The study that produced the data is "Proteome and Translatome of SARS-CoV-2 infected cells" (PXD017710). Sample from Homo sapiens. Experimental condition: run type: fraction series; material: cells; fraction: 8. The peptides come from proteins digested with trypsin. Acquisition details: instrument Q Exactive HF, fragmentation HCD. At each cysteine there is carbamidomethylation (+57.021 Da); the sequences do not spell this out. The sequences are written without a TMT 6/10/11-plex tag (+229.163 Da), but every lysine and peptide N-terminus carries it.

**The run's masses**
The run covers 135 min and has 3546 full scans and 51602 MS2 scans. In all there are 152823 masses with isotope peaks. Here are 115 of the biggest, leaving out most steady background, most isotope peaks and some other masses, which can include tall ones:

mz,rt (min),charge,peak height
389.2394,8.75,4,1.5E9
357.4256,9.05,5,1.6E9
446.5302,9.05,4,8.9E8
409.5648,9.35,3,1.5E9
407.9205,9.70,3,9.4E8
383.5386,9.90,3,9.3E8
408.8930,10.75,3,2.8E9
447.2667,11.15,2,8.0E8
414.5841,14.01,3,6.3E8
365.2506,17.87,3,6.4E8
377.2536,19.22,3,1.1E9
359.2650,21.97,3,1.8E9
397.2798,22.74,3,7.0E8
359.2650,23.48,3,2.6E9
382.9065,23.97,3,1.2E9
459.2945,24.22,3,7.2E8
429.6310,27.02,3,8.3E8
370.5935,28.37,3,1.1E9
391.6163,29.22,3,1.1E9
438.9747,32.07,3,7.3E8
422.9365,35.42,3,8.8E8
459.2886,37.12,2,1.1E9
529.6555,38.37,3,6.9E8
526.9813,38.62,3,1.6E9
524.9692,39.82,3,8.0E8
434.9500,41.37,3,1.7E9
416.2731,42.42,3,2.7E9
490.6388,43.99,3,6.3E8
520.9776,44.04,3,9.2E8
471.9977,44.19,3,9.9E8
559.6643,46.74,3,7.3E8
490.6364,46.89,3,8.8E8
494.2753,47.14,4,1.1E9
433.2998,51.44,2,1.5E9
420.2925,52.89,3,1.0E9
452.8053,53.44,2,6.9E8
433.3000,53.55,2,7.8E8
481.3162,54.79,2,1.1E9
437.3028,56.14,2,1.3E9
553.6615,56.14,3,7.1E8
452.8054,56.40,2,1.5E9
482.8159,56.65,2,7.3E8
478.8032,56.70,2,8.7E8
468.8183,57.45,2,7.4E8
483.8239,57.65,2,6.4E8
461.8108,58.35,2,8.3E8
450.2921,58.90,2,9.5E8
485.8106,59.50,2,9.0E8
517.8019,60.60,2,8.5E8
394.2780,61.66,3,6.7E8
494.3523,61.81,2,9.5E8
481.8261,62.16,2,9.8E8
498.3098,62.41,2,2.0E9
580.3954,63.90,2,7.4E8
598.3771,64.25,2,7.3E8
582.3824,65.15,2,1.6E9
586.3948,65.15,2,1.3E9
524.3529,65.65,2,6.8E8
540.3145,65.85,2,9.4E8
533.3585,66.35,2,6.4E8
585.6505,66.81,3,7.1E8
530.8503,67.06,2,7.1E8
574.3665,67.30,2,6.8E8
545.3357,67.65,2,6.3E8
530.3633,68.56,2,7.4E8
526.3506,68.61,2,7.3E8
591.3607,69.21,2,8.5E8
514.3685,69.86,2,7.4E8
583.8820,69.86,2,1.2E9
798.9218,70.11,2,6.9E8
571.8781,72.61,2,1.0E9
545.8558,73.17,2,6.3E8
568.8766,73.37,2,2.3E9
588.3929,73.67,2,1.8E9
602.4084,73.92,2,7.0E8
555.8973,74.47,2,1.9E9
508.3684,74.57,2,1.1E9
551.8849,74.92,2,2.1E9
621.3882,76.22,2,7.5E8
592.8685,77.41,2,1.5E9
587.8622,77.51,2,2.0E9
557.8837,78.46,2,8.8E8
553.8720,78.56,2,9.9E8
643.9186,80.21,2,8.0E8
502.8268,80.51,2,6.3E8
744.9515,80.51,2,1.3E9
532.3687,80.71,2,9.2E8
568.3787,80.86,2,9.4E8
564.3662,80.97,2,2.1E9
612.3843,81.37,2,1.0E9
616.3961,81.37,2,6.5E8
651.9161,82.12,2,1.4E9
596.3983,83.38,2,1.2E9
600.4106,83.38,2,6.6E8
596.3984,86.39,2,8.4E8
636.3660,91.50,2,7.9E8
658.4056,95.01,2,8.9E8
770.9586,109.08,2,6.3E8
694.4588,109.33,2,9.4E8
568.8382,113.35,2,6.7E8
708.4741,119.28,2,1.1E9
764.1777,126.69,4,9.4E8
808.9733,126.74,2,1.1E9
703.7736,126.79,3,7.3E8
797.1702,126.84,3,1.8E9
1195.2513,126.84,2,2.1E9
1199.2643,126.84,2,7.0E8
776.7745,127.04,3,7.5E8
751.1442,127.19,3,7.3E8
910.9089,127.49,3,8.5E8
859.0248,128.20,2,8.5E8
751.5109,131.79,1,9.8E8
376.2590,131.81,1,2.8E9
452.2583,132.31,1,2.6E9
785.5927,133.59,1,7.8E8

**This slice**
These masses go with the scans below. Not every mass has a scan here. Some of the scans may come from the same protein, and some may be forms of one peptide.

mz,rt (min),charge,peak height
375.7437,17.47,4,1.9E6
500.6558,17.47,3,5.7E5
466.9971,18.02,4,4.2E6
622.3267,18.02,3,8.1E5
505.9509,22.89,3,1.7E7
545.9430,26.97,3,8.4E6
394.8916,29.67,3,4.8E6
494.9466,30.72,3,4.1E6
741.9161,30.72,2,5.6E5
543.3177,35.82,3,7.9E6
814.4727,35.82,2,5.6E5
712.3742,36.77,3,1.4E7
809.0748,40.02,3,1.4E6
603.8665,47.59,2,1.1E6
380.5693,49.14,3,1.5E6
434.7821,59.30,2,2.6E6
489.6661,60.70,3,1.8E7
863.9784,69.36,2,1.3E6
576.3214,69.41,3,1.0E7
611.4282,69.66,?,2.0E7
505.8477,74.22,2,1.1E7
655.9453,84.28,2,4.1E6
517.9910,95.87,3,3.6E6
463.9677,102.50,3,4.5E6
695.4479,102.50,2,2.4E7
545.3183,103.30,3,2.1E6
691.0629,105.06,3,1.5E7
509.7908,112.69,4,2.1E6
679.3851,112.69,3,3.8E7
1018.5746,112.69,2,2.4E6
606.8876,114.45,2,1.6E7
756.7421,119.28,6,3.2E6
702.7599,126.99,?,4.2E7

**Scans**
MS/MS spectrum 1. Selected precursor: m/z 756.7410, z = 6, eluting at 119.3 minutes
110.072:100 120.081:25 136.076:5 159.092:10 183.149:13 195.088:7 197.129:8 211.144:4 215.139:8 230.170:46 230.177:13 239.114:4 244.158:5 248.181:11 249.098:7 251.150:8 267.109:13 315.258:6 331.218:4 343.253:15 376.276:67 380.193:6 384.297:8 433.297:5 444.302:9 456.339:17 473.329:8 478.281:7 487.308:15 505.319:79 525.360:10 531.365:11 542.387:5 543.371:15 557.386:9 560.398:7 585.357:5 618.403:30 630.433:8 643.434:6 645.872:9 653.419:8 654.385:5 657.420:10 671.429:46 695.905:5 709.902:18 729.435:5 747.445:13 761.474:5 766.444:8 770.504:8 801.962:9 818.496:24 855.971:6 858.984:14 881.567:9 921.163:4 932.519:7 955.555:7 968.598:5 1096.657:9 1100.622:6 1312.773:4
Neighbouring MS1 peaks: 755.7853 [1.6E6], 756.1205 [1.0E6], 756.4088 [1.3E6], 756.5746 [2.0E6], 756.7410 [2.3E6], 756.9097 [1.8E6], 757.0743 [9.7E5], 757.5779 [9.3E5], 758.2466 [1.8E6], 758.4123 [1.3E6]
Assignments:
immonium H 110.072
immonium F 120.081
immonium W 159.092
int PI-CO 183.149
int HG 195.088
int PI 211.144
whole tag 230.170
int HE-CO 239.114
y2-H2O++ 244.158
int HE-H2O 249.098
int HL 251.150
int HE 267.109
a1 315.258
b1 343.253
y1 376.276
int EHL 380.193
b2 456.339
y2-H2O 487.308
y2 505.319
b3-H2O 525.360
b3 543.371
y3 618.403
a4 643.434
b10++ 645.872
b4-H2O 653.419
b4 671.429
b11++ 709.902
y4-H2O 729.435
y4 747.445
b12++ 766.444
b13++ 801.962
b14++ 858.984
b6 881.567
b15++ 932.519
b7 968.598
b8 1096.657
Possible sequences: {"LLSQPISQHGQLANFLQAHEHLSWLHEINSQELEK selected as M+2": 0.75, "LLSQPISQHGQLANFLQAHEHLSWLHEIN[Deamidated]SQELEK selected as M+1": 0.10, "LLSQPISQHGQLANFLQAHEHLSWLHEINSQ[Deamidated]ELEK selected as M+1": 0.05, "LLSQPISQHGQLANFLQ[Deamidated]AHEHLSWLHEINSQELEK selected as M+1": 0.05}
Source protein: Nuclear pore complex protein Nup133 (NUP133, Q8WUM0)

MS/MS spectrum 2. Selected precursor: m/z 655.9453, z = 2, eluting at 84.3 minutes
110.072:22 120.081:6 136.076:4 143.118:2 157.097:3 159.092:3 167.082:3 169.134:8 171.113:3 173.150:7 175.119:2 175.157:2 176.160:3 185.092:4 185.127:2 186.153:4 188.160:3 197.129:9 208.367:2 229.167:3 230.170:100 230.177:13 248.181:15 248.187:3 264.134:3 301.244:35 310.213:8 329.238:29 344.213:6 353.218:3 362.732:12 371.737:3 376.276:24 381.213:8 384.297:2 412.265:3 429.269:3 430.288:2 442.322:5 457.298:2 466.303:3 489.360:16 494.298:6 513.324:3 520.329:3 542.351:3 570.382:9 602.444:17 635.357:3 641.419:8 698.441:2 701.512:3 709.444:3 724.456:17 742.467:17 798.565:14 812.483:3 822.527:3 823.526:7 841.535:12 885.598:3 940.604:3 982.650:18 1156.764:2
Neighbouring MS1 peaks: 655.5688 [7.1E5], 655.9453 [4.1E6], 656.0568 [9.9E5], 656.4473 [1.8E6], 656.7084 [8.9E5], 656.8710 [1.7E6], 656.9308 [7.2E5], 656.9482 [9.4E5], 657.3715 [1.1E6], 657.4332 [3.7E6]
Assignments:
whole tag 230.170
a1 301.244
int PVL 310.213
b1 329.238
y1 376.276
int PSPV 381.213
y2 489.360
int PSPVL 494.298
b3 513.324
y3 602.444
y4 701.512
b5 709.444
y5 798.565
b6 822.527
y6 885.598
y7 982.650
Possible sequences: {"VPSPVLIK": 0.99}
Source protein: RRP12-like protein (RRP12, Q5JTH9)

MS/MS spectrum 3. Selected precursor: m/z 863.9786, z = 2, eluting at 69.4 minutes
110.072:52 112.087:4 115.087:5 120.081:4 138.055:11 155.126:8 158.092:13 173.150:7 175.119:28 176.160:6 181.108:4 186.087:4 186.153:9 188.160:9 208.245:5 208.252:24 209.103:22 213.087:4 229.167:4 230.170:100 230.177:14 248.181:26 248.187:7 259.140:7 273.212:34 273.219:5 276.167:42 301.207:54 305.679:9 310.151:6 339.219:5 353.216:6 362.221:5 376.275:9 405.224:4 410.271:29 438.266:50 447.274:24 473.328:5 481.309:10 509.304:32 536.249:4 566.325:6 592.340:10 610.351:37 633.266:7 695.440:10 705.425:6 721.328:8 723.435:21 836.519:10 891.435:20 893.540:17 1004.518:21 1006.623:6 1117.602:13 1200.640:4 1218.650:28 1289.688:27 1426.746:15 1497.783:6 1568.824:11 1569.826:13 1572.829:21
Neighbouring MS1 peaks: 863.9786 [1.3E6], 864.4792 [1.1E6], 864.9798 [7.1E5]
Assignments:
immonium H 110.072
immonium R-NH3 112.087
y1-NH3 158.092
y1 175.119
int HA-CO 181.108
int AN 186.087
int HA 209.103
whole tag 230.170
y2-NH3 259.140
a1 273.212
y2 276.167
b1 301.207
int HAT 310.151
a2 410.271
b2 438.266
b7++ 447.274
a3 481.309
b3 509.304
y4 536.249
b4-H2O 592.340
b4 610.351
y5-NH3 633.266
a5 695.440
b5-H2O 705.425
y6 721.328
b5 723.435
b6 836.519
y8 891.435
b7 893.540
y9 1004.518
b8 1006.623
y10 1117.602
y11-H2O 1200.640
y11 1218.650
y12 1289.688
y13 1426.746
Possible sequences: {"AHATLLGLANMETR": 0.99}
Source protein: Nuclear pore complex protein Nup133 (NUP133, Q8WUM0)

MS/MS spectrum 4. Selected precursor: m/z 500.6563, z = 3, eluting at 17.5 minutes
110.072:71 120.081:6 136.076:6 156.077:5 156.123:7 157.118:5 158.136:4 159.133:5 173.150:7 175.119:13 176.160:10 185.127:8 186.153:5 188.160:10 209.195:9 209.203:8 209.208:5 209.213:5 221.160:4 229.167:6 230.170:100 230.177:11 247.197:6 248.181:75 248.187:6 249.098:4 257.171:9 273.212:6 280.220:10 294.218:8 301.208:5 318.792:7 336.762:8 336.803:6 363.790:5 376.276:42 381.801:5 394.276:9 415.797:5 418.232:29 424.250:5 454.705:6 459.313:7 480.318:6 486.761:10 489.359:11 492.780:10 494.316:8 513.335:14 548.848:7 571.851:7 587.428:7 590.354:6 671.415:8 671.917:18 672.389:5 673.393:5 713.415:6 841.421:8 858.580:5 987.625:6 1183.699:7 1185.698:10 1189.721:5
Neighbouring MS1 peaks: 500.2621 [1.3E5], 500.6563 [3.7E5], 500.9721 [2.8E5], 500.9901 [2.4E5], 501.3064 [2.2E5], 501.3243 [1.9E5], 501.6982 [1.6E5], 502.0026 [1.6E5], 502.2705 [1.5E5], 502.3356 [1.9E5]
Assignments:
immonium H 110.072
whole tag 230.170
y2++ 257.171
b1++ 294.218
y1 376.276
b3++ 394.276
b5++ 494.316
y2 513.335
b1 587.428
y4 713.415
b4 858.580
b5 987.625
Possible sequences: {"KLSAEHK": 0.98}
Source protein: RRP12-like protein (RRP12, Q5JTH9)

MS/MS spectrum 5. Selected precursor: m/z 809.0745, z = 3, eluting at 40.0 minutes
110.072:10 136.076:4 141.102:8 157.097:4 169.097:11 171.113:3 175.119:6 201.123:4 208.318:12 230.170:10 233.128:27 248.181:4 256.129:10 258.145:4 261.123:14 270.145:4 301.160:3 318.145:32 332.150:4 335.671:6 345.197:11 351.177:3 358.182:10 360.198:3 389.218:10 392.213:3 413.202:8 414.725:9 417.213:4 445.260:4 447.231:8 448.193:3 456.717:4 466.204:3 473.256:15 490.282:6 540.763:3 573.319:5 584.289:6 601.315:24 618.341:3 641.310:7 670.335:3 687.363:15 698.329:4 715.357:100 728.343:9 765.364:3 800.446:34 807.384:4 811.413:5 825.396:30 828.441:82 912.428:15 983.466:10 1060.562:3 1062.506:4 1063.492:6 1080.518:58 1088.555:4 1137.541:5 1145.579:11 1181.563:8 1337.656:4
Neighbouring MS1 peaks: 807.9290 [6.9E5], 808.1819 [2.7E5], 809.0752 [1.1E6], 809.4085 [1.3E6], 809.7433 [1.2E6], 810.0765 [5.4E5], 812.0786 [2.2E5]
Assignments:
immonium H 110.072
immonium Y 136.076
int PA-CO 141.102
int GV 157.097
int PA 169.097
y1 175.119
int VT 201.123
whole tag 230.170
int PY-CO 233.128
int PAS 256.129
int GVT 258.145
int PY 261.123
int TPA 270.145
int PYG 318.145
b1 345.197
y3 360.198
y8++ 413.202
int PYGV 417.213
a2 445.260
y4 447.231
y9++ 456.717
int PSGHS 466.204
b2 473.256
y11++ 540.763
a3 573.319
y5 584.289
b3 601.315
y6 641.310
a4 687.363
b4-NH3 698.329
b4 715.357
y7 728.343
a5 800.446
y8-H2O 807.384
b5-NH3 811.413
y8 825.396
b5 828.441
y9 912.428
y10 983.466
a7 1060.562
y11-H2O 1062.506
y11-NH3 1063.492
y11 1080.518
b7 1088.555
b8 1145.579
y12 1181.563
y14 1337.656
Possible sequences: {"DQQNLPYGVTPASPSGHSQGR": 0.99}
Source protein: Serine/threonine-protein kinase MARK2 (MARK2, Q7KZI7)

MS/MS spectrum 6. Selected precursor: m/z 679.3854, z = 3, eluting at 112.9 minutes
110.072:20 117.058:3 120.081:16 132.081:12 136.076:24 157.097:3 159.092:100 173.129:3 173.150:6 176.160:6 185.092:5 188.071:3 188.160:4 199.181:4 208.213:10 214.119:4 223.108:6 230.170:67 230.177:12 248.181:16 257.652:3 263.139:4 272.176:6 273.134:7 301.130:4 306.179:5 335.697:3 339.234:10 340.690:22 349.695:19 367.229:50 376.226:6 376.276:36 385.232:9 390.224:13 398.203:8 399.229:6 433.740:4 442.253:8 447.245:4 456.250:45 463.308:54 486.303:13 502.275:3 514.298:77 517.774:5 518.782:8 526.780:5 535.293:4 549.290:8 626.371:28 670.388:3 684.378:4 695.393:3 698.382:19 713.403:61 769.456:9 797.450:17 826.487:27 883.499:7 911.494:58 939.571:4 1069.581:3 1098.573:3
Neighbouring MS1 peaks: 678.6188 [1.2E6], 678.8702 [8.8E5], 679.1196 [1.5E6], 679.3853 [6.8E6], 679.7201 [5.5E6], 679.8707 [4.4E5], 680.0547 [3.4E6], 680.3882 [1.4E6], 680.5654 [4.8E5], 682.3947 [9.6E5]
Assignments:
immonium H 110.072
immonium F 120.081
immonium Y 136.076
int PS-CO 157.097
immonium W 159.092
int PS 185.092
int VN 214.119
whole tag 230.170
b2++ 257.652
int NW-CO 273.134
int NW 301.130
b3++ 306.179
a1 339.234
b4-H2O++ 340.690
b4++ 349.695
b1 367.229
y1 376.276
b5-H2O++ 390.224
int PSVN 398.203
b5++ 399.229
b6-H2O++ 447.245
b6++ 456.250
y2 463.308
a2 486.303
b2 514.298
b7++ 549.290
y3 626.371
a4 670.388
y4-H2O 695.393
b4 698.382
y4 713.403
a5 769.456
b5 797.450
y5 826.487
a6 883.499
b6 911.494
y6 939.571
Possible sequences: {"HFPSVNWLISYSK": 0.99}
Source protein: V-type proton ATPase catalytic subunit A (ATP6V1A, P38606)

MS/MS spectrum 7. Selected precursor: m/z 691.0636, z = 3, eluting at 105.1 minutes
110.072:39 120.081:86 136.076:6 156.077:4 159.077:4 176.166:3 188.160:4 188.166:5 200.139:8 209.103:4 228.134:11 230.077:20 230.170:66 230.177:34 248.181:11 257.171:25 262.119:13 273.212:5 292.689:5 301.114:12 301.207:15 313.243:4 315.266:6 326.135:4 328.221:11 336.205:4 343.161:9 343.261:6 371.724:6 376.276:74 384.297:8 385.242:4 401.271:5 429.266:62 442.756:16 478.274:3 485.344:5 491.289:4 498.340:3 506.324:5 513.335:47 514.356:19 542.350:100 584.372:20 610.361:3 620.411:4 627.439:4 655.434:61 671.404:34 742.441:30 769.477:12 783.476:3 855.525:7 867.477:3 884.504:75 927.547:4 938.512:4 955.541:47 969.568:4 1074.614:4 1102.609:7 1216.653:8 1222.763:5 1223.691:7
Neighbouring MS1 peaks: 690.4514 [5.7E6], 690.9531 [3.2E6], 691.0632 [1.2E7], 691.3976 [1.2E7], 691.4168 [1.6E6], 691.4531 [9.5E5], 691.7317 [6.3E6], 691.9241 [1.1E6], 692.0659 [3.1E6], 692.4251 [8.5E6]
Assignments:
immonium H 110.072
immonium F 120.081
int AS 159.077
int IN-CO 200.139
int AH 209.103
int IN 228.134
int ND 230.077
whole tag 230.170
y2++ 257.171
int FN 262.119
a1 273.212
y3++ 292.689
int NDA 301.114
b1 301.207
y4++ 336.205
int IND 343.161
y5++ 371.724
y1 376.276
a2 401.271
b2 429.266
y2 513.335
a3 514.356
b3 542.350
y3 584.372
a4 627.439
b4 655.434
y4 671.404
y5 742.441
b5 769.477
y6 855.525
b6-NH3 867.477
b6 884.504
a7 927.547
b7-NH3 938.512
b7 955.541
y7 969.568
a8 1074.614
b8 1102.609
b9 1216.653
Possible sequences: {"AQIINDAFNLASAHK": 0.99}
Source protein: Aminopeptidase N (ANPEP, P15144)

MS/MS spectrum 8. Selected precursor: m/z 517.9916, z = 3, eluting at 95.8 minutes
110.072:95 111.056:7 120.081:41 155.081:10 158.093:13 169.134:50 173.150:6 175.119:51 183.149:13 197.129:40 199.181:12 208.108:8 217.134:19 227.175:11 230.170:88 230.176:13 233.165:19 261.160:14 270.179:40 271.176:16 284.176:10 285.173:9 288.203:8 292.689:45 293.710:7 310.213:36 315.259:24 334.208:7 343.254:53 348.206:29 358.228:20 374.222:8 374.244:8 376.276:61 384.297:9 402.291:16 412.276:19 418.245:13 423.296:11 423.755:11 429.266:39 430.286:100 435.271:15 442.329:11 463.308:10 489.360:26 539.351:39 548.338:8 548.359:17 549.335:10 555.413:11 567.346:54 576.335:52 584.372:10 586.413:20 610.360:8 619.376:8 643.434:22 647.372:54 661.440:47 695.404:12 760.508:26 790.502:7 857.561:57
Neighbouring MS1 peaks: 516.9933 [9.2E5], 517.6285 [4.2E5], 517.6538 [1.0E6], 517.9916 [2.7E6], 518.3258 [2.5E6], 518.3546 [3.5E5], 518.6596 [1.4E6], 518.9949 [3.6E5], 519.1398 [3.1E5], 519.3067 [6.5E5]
Assignments:
immonium H 110.072
immonium F 120.081
y1-NH3 158.093
int PV-CO 169.134
y1 175.119
int PV 197.129
int LL-CO 199.181
int LL 227.175
whole tag 230.170
int LF-CO 233.165
int LF 261.160
y2-NH3 271.176
b3++ 284.176
y2 288.203
int PVL 310.213
a1 315.259
b1 343.254
b4++ 348.206
int LLF 374.244
a2 402.291
b2-H2O 412.276
y3-NH3 418.245
int PVLL 423.296
b2 430.286
y3 435.271
a3 539.351
y4 548.359
b3-H2O 549.335
b3 567.346
y5 661.440
b4 695.404
y6 760.508
y7 857.561
Possible sequences: {"LSHQPVLLFLR": 0.99}
Source protein: Sorting nexin-24 (SNX24, Q9Y343)

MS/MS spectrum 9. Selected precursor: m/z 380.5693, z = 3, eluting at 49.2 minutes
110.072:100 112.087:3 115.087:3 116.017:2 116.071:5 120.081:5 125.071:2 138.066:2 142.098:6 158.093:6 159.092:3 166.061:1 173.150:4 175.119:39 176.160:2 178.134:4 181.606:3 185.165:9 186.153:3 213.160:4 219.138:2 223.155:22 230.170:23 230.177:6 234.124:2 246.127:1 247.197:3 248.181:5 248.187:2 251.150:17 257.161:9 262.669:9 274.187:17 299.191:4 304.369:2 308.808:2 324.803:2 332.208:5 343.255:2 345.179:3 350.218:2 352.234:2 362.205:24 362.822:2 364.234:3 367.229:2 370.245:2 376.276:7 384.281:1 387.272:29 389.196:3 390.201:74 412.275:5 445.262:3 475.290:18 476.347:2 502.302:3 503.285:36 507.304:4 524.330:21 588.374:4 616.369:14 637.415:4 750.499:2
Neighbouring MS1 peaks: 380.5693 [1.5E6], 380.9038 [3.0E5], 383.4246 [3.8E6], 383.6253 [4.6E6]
Assignments:
immonium H 110.072
immonium R-NH3 112.087
y1-NH3 158.093
y1 175.119
int IV-CO 185.165
int IV 213.160
int LH-CO 223.155
whole tag 230.170
int LH 251.150
y2-NH3 257.161
y4++ 262.669
y2 274.187
int HIV 350.218
a1 362.205
int LLH 364.234
y3-NH3 370.245
y3 387.272
b1 390.201
a2 475.290
b2 503.285
y4-NH3 507.304
y4 524.330
a3 588.374
b3 616.369
y5 637.415
y6 750.499
Possible sequences: {"CLLHIVR": 0.99}
Source protein: RRP12-like protein (RRP12, Q5JTH9)

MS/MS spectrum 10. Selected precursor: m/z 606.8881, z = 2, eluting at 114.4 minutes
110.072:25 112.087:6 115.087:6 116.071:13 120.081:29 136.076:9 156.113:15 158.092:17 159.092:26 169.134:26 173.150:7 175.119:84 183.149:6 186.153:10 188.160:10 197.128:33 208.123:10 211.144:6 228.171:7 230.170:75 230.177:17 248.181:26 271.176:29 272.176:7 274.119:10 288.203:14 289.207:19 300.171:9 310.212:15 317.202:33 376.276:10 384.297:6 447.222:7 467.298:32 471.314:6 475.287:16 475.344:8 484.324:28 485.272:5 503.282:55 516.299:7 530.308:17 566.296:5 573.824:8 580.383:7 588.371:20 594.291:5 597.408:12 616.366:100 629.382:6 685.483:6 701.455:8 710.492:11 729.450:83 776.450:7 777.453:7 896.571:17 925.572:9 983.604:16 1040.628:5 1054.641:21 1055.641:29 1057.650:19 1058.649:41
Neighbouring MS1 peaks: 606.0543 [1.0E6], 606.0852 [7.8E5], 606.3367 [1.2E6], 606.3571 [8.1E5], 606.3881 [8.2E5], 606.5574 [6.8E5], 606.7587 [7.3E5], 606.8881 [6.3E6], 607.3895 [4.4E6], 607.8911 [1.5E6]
Assignments:
immonium R-NH3 112.087
y1-NH3 158.092
immonium W 159.092
int PV-CO 169.134
y1 175.119
int LP-CO 183.149
int PV 197.128
int LP 211.144
whole tag 230.170
y2-NH3 271.176
int WL-CO 272.176
y2 288.203
a1 289.207
int WL 300.171
int LPV 310.212
b1 317.202
y4-NH3 467.298
a2 475.287
y4 484.324
b2-H2O 485.272
b2 503.282
y5-NH3 580.383
a3 588.371
y5 597.408
b3 616.366
a4 701.455
y6 710.492
b4 729.450
y7 896.571
b6 925.572
Possible sequences: {"SWLLPVIR": 0.99}
Source protein: RRP12-like protein (RRP12, Q5JTH9)

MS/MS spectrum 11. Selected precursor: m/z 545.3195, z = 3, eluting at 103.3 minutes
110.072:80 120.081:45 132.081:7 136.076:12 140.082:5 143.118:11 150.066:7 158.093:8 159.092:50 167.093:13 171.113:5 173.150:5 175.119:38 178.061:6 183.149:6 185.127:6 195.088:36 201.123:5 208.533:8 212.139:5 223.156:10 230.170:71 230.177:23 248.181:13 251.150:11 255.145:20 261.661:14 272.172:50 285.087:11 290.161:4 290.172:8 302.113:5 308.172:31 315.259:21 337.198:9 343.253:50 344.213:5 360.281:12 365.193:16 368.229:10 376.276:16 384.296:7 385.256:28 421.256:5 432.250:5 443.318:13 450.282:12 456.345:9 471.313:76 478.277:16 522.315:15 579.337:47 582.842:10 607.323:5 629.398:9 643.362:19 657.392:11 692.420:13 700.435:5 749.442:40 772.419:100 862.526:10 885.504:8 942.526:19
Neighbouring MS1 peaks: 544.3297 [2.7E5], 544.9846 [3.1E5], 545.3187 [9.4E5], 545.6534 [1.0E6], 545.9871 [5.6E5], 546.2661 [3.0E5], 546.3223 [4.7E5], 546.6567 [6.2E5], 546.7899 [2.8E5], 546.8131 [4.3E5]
Assignments:
immonium H 110.072
int LG-CO 143.118
y1-NH3 158.093
immonium W 159.092
int GH-CO 167.093
int LG 171.113
y1 175.119
int GH 195.088
int HL-CO 223.156
whole tag 230.170
int HL 251.150
y2-NH3 255.145
y4++ 261.661
y2 272.172
y5++ 290.172
int WD 302.113
int LGH 308.172
a1 315.259
b1 343.253
int GLGH 365.193
y3-NH3 368.229
y3 385.256
int LGHL 421.256
a2 443.318
b2 471.313
y4 522.315
y5 579.337
a3 629.398
b3 657.392
y6 692.420
y7 749.442
b4 772.419
y8 862.526
b5 885.504
b6 942.526
Possible sequences: {"LQWDLGLGHLPR": 0.99}
Source protein: RRP12-like protein (RRP12, Q5JTH9)

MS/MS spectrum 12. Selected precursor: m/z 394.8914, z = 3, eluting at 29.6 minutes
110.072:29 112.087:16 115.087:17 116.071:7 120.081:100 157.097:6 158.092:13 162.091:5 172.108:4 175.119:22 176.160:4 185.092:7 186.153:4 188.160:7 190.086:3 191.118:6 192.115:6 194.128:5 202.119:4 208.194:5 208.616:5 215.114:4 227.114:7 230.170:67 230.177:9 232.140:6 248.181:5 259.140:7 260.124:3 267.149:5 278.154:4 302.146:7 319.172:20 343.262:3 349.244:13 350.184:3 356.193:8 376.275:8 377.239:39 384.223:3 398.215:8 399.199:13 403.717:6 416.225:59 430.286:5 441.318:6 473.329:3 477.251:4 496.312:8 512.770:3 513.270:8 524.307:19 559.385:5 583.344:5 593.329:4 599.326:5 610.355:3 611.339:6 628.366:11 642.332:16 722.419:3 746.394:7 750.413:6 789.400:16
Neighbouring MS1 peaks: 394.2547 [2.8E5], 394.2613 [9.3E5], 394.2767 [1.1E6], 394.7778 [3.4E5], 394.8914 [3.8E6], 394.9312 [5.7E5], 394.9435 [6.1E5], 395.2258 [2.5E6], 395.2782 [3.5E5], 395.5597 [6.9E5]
Assignments:
immonium R-NH3 112.087
immonium F 120.081
int PS-CO 157.097
y1-NH3 158.092
y1 175.119
int PS 185.092
y4++ 208.616
y2-NH3 215.114
whole tag 230.170
y2 232.140
y5-NH3++ 278.154
y3-NH3 302.146
y3 319.172
a1 349.244
b1 377.239
b4++ 384.223
y4-H2O 398.215
y4-NH3 399.199
y7++ 403.717
y4 416.225
a2 496.312
b2 524.307
a3 583.344
b3-H2O 593.329
b3 611.339
y6-NH3 642.332
b4-NH3 750.413
y7-NH3 789.400
Possible sequences: {"FFSRPSGR": 0.99}
Source protein: RRP12-like protein (RRP12, Q5JTH9)

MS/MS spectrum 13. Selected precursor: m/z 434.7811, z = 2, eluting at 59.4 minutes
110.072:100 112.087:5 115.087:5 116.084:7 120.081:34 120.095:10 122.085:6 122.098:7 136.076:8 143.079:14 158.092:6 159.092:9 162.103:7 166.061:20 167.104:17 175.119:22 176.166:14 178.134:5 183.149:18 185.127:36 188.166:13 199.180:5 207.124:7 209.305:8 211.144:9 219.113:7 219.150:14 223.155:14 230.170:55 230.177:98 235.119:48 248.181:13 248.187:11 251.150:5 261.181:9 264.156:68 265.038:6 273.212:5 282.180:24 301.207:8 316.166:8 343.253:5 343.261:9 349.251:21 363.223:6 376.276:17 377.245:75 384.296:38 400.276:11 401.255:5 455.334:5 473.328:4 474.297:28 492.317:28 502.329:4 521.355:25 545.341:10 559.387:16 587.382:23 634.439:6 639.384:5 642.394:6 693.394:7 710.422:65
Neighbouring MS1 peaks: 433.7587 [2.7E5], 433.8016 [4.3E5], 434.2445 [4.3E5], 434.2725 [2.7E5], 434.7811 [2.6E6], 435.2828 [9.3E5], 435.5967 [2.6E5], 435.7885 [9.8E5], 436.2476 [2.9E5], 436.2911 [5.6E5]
Assignments: -
Possible sequences: unassigned

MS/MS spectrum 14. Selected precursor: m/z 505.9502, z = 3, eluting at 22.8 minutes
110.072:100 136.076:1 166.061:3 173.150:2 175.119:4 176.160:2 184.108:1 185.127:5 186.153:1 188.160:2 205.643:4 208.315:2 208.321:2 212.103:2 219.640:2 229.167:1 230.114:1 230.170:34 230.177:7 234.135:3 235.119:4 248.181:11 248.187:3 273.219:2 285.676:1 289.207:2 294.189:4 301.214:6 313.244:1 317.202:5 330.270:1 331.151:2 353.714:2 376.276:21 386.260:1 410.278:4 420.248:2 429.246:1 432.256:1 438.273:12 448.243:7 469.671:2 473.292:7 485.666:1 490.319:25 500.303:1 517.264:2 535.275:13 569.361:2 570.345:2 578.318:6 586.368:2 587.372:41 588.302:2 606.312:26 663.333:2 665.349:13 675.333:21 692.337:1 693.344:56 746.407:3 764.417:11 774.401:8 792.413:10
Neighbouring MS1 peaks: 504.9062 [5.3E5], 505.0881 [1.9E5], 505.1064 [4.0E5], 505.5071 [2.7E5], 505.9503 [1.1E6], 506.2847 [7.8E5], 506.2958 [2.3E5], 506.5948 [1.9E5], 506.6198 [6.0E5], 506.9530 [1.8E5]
Assignments:
immonium H 110.072
int PN-CO 184.108
int PN 212.103
whole tag 230.170
int HP 235.119
y3-NH3++ 285.676
a1 289.207
y3++ 294.189
b1 317.202
y1 376.276
a2 420.248
b2 448.243
y2-NH3 473.292
y2 490.319
b3-H2O 517.264
b3 535.275
y3-H2O 569.361
y3-NH3 570.345
a4 578.318
y3 587.372
b4-H2O 588.302
b4 606.312
a5 665.349
b5-H2O 675.333
b5 693.344
a6 764.417
b6-H2O 774.401
b6 792.413
Possible sequences: {"SMSASVHPNK": 0.99}
Source protein: Serine/threonine-protein kinase MARK2 (MARK2, Q7KZI7)

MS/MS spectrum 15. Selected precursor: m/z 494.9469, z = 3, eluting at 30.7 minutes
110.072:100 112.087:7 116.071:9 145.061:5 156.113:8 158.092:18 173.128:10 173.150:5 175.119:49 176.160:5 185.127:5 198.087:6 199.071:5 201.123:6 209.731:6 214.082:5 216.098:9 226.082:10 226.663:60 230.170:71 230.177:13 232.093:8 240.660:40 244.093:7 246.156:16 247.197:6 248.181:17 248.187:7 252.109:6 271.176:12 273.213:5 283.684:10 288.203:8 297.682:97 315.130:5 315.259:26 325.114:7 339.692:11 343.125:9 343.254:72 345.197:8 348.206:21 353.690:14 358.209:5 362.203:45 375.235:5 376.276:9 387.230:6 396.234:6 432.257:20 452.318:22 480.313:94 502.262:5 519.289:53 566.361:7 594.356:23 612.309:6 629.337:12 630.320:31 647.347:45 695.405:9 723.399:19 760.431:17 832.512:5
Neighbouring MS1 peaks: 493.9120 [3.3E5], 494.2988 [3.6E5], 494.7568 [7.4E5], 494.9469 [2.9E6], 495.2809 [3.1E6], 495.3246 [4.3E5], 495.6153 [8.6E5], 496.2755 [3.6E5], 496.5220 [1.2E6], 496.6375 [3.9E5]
Assignments:
immonium H 110.072
immonium R-NH3 112.087
int SG 145.061
y1-NH3 158.092
int SL-CO 173.128
y1 175.119
int QS-H2O 198.087
int SL 201.123
int SGS-H2O 214.082
int QS 216.098
int NE-H2O 226.082
whole tag 230.170
int SGS 232.093
b2++ 240.660
int NE 244.093
int HN 252.109
y2-NH3 271.176
y2 288.203
b3++ 297.682
a1 315.259
b1 343.254
b4-NH3++ 353.690
y3-NH3 358.209
b4++ 362.203
y3 375.235
y4 432.257
a2 452.318
b2 480.313
y9++ 502.262
y5 519.289
a3 566.361
b3 594.356
y6-H2O 629.337
y6-NH3 630.320
y6 647.347
a4 695.405
b4 723.399
y7 760.431
Possible sequences: {"LHNELQSGSLR": 0.99}
Source protein: RRP12-like protein (RRP12, Q5JTH9)

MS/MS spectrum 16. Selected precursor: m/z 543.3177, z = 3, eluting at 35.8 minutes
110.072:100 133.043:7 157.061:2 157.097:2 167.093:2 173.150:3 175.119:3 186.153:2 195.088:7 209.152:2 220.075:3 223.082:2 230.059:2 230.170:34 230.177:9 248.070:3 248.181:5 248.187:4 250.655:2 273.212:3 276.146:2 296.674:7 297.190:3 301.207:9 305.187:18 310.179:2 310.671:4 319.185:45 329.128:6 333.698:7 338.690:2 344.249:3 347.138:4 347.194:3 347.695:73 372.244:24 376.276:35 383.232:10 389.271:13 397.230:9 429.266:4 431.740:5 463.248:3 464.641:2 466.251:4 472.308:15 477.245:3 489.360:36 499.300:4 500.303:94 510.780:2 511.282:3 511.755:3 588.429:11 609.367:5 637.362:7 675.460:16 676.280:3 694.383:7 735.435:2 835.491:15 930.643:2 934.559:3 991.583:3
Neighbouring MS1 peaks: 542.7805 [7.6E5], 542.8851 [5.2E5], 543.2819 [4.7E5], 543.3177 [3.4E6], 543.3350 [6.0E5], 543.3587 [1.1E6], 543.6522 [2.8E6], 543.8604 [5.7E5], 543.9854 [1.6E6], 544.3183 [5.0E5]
Assignments:
immonium H 110.072
immonium C(cam) 133.043
int GV 157.097
int HG-CO 167.093
int HG 195.088
int CS-CO 220.075
int CS-H2O 230.059
whole tag 230.170
int CS 248.070
a1 273.212
b1 301.207
b4-H2O++ 310.179
b4-NH3++ 310.671
b4++ 319.185
int VCS-H2O 329.128
b5-H2O++ 338.690
a2 344.249
int VCS 347.138
b5++ 347.695
b2 372.244
y1 376.276
b6++ 397.230
a3 472.308
b7++ 477.245
y2 489.360
b3 500.303
b8-H2O++ 511.755
y3 588.429
a4 609.367
b4 637.362
y4 675.460
b5 694.383
y5 835.491
y6 934.559
y7 991.583
Possible sequences: {"AAQHGVCSVLK": 0.99}
Source protein: RRP12-like protein (RRP12, Q5JTH9)

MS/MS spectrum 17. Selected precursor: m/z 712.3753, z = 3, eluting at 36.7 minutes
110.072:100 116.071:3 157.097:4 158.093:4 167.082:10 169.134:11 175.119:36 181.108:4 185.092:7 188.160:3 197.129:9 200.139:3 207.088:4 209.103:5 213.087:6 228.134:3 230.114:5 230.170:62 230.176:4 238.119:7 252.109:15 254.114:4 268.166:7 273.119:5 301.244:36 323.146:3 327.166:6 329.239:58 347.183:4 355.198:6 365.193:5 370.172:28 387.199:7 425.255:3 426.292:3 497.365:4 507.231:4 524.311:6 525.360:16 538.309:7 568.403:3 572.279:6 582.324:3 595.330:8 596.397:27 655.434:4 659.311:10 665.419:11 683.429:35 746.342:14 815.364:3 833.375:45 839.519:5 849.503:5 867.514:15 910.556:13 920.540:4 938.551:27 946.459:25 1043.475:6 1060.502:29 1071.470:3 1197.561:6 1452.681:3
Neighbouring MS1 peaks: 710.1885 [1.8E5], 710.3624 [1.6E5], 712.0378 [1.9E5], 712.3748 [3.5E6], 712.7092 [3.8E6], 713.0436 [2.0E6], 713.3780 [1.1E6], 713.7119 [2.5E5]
Assignments:
immonium H 110.072
int SP-CO 157.097
y1-NH3 158.093
int SP-H2O 167.082
int PV-CO 169.134
y1 175.119
int AH-CO 181.108
int SP 185.092
int PV 197.129
int NI-CO 200.139
int AH 209.103
int PD 213.087
int NI 228.134
whole tag 230.170
int HN 252.109
int PVA 268.166
y2-NH3 273.119
a1 301.244
int AHN 323.146
b1 329.239
int PVAS 355.198
int HNI 365.193
y3-NH3 370.172
y3 387.199
b2 426.292
a3 497.365
int PSAHN 507.231
b3 525.360
b9++ 538.309
a4 568.403
y6 572.279
b10++ 595.330
b4 596.397
a5 655.434
y7 659.311
b5-H2O 665.419
b5 683.429
y8 746.342
y9-H2O 815.364
y9 833.375
a7 839.519
b7-H2O 849.503
b7 867.514
a8 910.556
b8-H2O 920.540
b8 938.551
y10 946.459
y11-NH3 1043.475
y11 1060.502
y12 1197.561
y15 1452.681
Possible sequences: {"VPVASPSAHNISSSGGAPDR": 0.99}
Source protein: Serine/threonine-protein kinase MARK2 (MARK2, Q7KZI7)

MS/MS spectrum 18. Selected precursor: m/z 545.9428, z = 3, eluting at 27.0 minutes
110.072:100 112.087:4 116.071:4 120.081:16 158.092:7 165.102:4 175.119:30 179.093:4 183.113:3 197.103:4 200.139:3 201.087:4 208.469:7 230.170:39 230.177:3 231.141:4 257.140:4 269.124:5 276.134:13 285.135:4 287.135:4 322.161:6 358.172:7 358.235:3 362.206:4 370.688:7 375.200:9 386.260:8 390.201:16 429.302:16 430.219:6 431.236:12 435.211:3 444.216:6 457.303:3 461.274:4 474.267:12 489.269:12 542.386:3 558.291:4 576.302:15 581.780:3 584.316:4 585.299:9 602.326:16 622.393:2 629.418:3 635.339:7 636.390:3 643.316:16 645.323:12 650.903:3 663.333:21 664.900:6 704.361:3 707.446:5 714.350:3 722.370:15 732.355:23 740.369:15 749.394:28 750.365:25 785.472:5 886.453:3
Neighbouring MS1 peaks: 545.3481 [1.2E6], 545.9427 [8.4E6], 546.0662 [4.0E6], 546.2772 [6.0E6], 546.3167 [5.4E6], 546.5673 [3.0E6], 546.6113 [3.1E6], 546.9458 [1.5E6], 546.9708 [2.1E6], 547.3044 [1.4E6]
Assignments:
immonium H 110.072
immonium R-NH3 112.087
immonium F 120.081
y1-NH3 158.092
y1 175.119
int AE 201.087
whole tag 230.170
int HF-CO 257.140
int FQ 276.134
int HF 285.135
y2-NH3 287.135
y3-NH3 358.172
a1 362.206
y3 375.200
b1 390.201
b6-H2O++ 435.211
b6++ 444.216
a2 461.274
y4 474.267
b2 489.269
b3-H2O 558.291
b3 576.302
b8++ 581.780
y5-H2O 584.316
y5-NH3 585.299
y5 602.326
a4 635.339
b4-H2O 645.323
b4 663.333
a5 722.370
b5-H2O 732.355
y6 749.394
b5 750.365
y7 886.453
Possible sequences: {"CVSSSHFQVAER": 0.99}
Source protein: Serine/threonine-protein phosphatase 2A 56 kDa regulatory subunit alpha isoform (PPP2R5A, Q15172)

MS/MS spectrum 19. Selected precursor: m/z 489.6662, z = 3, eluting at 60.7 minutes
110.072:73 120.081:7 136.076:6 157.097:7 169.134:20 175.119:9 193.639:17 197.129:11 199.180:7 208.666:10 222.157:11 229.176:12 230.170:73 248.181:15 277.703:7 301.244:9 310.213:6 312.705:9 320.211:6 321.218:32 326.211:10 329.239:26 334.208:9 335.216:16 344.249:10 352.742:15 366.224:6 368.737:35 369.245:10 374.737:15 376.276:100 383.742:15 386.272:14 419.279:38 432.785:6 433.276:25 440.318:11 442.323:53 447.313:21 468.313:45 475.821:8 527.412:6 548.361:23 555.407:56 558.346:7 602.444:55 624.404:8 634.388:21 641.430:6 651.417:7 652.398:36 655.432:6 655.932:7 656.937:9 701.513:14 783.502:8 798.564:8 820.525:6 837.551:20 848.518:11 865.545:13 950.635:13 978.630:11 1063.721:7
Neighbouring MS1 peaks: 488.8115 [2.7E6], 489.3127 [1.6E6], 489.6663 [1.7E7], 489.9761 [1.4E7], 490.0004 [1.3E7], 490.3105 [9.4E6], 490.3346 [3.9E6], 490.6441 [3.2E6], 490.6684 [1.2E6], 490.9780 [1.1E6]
Compared with scan 2, this peptide measures about 156.10 Da heavier. Shared peaks include scan 2's y1, y3, y4 and y5. Moved by the same mass: scan 2's b5 to 865.545 (b6 here), b6 to 978.630 (b7 here).
Assignments:
b1++ 193.639
whole tag 230.170
int PVL 310.213
b4-H2O++ 326.211
b4++ 335.216
b5-H2O++ 374.737
y1 376.276
b5++ 383.742
b1 386.272
b6++ 433.276
b2-NH3 468.313
y3 602.444
b4-H2O 651.417
b4-NH3 652.398
y4 701.513
y5 798.564
a6 837.551
b6-NH3 848.518
b6 865.545
a7 950.635
b7 978.630
Possible sequences: {"RVPSPVLIK": 0.99}
Source protein: RRP12-like protein (RRP12, Q5JTH9)

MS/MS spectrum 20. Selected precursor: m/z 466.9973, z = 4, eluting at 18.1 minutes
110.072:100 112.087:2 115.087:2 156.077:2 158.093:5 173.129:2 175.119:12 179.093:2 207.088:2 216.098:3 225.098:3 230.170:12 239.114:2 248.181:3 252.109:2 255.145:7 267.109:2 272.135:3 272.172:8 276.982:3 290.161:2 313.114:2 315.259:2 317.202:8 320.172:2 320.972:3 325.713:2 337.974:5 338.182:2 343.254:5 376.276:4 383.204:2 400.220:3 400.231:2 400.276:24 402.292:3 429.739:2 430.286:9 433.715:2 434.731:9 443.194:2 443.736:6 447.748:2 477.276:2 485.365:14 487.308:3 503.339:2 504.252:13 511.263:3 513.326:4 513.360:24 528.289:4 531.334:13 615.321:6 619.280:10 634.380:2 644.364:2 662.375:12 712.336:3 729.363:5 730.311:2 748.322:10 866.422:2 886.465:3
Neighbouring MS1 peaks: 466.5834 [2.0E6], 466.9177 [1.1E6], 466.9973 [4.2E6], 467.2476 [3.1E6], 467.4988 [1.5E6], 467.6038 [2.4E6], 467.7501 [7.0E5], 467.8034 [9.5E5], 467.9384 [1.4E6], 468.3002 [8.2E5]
Assignments:
immonium H 110.072
immonium R-NH3 112.087
y1-NH3 158.093
y1 175.119
int HS-H2O 207.088
int SQ 216.098
int HS 225.098
whole tag 230.170
int HN 252.109
y2-NH3 255.145
y2 272.172
b1 317.202
int HSI-H2O 320.172
int HSI 338.182
y3-NH3 383.204
b5++ 400.220
y3 400.231
a2 402.292
b2 430.286
y7++ 433.715
b6-H2O++ 434.731
b6++ 443.736
a3 503.339
y4-NH3 511.263
b3-H2O 513.326
y4 528.289
b3 531.334
y5 615.321
a4 634.380
b4-H2O 644.364
b4 662.375
y6-NH3 712.336
y6 729.363
y7 866.422
b6 886.465
Possible sequences: {"SLTMHSIHNSQQPR": 0.99}
Source protein: Spermatogenesis-associated serine-rich protein 2 (SPATS2, Q86XZ4)

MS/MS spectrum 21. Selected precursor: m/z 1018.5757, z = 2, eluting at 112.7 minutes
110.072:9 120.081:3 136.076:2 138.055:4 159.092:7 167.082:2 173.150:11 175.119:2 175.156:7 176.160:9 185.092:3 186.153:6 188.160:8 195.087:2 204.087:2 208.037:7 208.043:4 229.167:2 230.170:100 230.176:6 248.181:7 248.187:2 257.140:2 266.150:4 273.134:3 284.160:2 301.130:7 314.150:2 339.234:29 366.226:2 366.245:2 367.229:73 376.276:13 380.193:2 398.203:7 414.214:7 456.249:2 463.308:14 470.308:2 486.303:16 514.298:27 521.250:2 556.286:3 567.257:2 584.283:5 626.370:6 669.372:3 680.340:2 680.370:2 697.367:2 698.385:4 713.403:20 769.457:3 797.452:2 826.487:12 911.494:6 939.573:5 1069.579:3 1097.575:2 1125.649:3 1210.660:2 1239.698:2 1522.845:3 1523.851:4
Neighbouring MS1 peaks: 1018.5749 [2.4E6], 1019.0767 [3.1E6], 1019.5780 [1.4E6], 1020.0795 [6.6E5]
The same neutral mass as scan 6, at another charge and at about the same time. Recurring here: scan 6's b6, b6++, y1, y2, y3, y4, y5 and y6.
Assignments:
immonium H 110.072
immonium F 120.081
immonium Y 136.076
immonium W 159.092
int PS-H2O 167.082
int PS 185.092
whole tag 230.170
int PSV-H2O 266.150
int NW-CO 273.134
int PSV 284.160
int NW 301.130
a1 339.234
b1 367.229
y1 376.276
int PSVN 398.203
int NWL 414.214
b6++ 456.249
y2 463.308
a2 486.303
b2 514.298
int PSVNW 584.283
y3 626.370
b4-H2O 680.370
int PSVNWL 697.367
b4 698.385
y4 713.403
a5 769.457
b5 797.452
y5 826.487
b6 911.494
y6 939.573
a7 1069.579
b7 1097.575
y7 1125.649
b8 1210.660
y8 1239.698
y11 1522.845
y11 13C 1523.851
Possible sequences: {"HFPSVNWLISYSK": 0.99}
Source protein: V-type proton ATPase catalytic subunit A (ATP6V1A, P38606)

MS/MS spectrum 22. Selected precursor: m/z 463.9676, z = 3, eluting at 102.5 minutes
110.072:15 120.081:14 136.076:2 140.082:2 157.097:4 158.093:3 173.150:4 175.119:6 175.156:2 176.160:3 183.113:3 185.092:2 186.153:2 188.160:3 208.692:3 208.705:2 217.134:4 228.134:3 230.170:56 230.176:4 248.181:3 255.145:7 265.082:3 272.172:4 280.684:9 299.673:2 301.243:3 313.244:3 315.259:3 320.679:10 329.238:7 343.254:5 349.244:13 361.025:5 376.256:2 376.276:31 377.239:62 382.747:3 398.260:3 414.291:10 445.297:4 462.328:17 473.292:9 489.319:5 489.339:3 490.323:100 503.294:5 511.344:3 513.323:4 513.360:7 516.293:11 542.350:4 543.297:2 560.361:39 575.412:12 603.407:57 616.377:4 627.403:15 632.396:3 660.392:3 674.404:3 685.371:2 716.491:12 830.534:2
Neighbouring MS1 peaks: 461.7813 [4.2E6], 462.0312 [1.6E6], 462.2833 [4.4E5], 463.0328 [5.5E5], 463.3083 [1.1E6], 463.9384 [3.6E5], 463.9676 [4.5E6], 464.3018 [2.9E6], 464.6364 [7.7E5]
Assignments:
immonium F 120.081
int PS-CO 157.097
int PS 185.092
int LN 228.134
whole tag 230.170
y3-NH3++ 272.172
y3++ 280.684
a1 349.244
y1 376.276
b1 377.239
y2-H2O 445.297
a2 462.328
b2 490.323
y3-H2O 542.350
y3 560.361
a3 575.412
b3 603.407
y4 674.404
b4 716.491
b5 830.534
Possible sequences: {"FLILNPSK": 0.99}
Source protein: Serine/threonine-protein kinase MARK2 (MARK2, Q7KZI7)

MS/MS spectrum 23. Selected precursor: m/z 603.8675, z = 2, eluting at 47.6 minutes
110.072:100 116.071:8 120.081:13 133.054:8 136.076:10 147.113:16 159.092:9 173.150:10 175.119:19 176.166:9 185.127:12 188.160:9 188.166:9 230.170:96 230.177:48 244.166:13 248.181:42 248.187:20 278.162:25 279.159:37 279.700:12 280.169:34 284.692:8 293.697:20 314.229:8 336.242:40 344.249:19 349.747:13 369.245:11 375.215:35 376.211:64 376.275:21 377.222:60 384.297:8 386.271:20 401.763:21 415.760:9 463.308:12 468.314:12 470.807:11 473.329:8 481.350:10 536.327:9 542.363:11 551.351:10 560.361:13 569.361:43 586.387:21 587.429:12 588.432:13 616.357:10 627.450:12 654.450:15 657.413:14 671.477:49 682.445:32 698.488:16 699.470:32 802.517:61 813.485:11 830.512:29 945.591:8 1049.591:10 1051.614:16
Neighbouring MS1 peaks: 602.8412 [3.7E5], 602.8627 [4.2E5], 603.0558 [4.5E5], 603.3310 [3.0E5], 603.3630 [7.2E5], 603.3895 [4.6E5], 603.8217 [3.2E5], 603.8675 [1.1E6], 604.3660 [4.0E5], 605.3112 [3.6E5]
Assignments: -
Possible sequences: not identified

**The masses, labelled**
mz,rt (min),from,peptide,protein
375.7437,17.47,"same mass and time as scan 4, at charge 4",KLSAEHK,RRP12
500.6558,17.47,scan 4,KLSAEHK,RRP12
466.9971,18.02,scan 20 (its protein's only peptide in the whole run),SLTMHSIHNSQQPR,SPATS2 (rests on one peptide)
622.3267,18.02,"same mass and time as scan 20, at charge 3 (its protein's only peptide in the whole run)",SLTMHSIHNSQQPR,SPATS2 (rests on one peptide)
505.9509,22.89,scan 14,SMSASVHPNK,MARK2
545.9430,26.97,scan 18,CVSSSHFQVAER,PPP2R5A
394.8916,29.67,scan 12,FFSRPSGR,RRP12
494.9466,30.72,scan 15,LHNELQSGSLR,RRP12
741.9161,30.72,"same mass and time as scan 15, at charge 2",LHNELQSGSLR,RRP12
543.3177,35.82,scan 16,AAQHGVCSVLK,RRP12
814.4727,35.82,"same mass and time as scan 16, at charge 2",AAQHGVCSVLK,RRP12
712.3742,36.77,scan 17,VPVASPSAHNISSSGGAPDR,MARK2
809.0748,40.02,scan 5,DQQNLPYGVTPASPSGHSQGR,MARK2
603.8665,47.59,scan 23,unknown,-
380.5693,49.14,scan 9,CLLHIVR,RRP12
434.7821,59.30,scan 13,unknown,-
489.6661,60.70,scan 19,RVPSPVLIK,RRP12
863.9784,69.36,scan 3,AHATLLGLANMETR,NUP133
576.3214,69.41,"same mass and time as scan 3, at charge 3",AHATLLGLANMETR,NUP133
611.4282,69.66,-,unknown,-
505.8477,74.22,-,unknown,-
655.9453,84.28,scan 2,VPSPVLIK,RRP12
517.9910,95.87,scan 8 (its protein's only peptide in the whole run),LSHQPVLLFLR,SNX24 (rests on one peptide)
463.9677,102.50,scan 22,FLILNPSK,MARK2
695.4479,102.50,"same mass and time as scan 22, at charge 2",FLILNPSK,MARK2
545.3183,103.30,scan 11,LQWDLGLGHLPR,RRP12
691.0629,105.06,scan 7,AQIINDAFNLASAHK,ANPEP
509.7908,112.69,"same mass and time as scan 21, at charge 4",HFPSVNWLISYSK,ATP6V1A
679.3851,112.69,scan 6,HFPSVNWLISYSK,ATP6V1A
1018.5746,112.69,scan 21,HFPSVNWLISYSK,ATP6V1A
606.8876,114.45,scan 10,SWLLPVIR,RRP12
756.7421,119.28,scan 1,LLSQPISQHGQLANFLQAHEHLSWLHEINSQELEK selected as M+2 (uncertain),NUP133
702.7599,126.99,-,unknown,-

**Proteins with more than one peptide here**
- Scans 1 and 3: 2 peptides of Nuclear pore complex protein Nup133 (NUP133, Q8WUM0). These scans cover residues 914-962 of its 1156 residues.
- Scans 2, 4, 9, 10, 11, 12, 15, 16 and 19: 9 peptides of RRP12-like protein (RRP12, Q5JTH9). These scans cover residues 41-48, 58-68, 177-185, 255-265, 404-415, 567-574 and 839-852 of its 1297 residues.
- Scans 5, 14, 17 and 22: 4 peptides of Serine/threonine-protein kinase MARK2 (MARK2, Q7KZI7). These scans cover residues 284-291, 533-542, 565-584 and 607-627 of its 788 residues.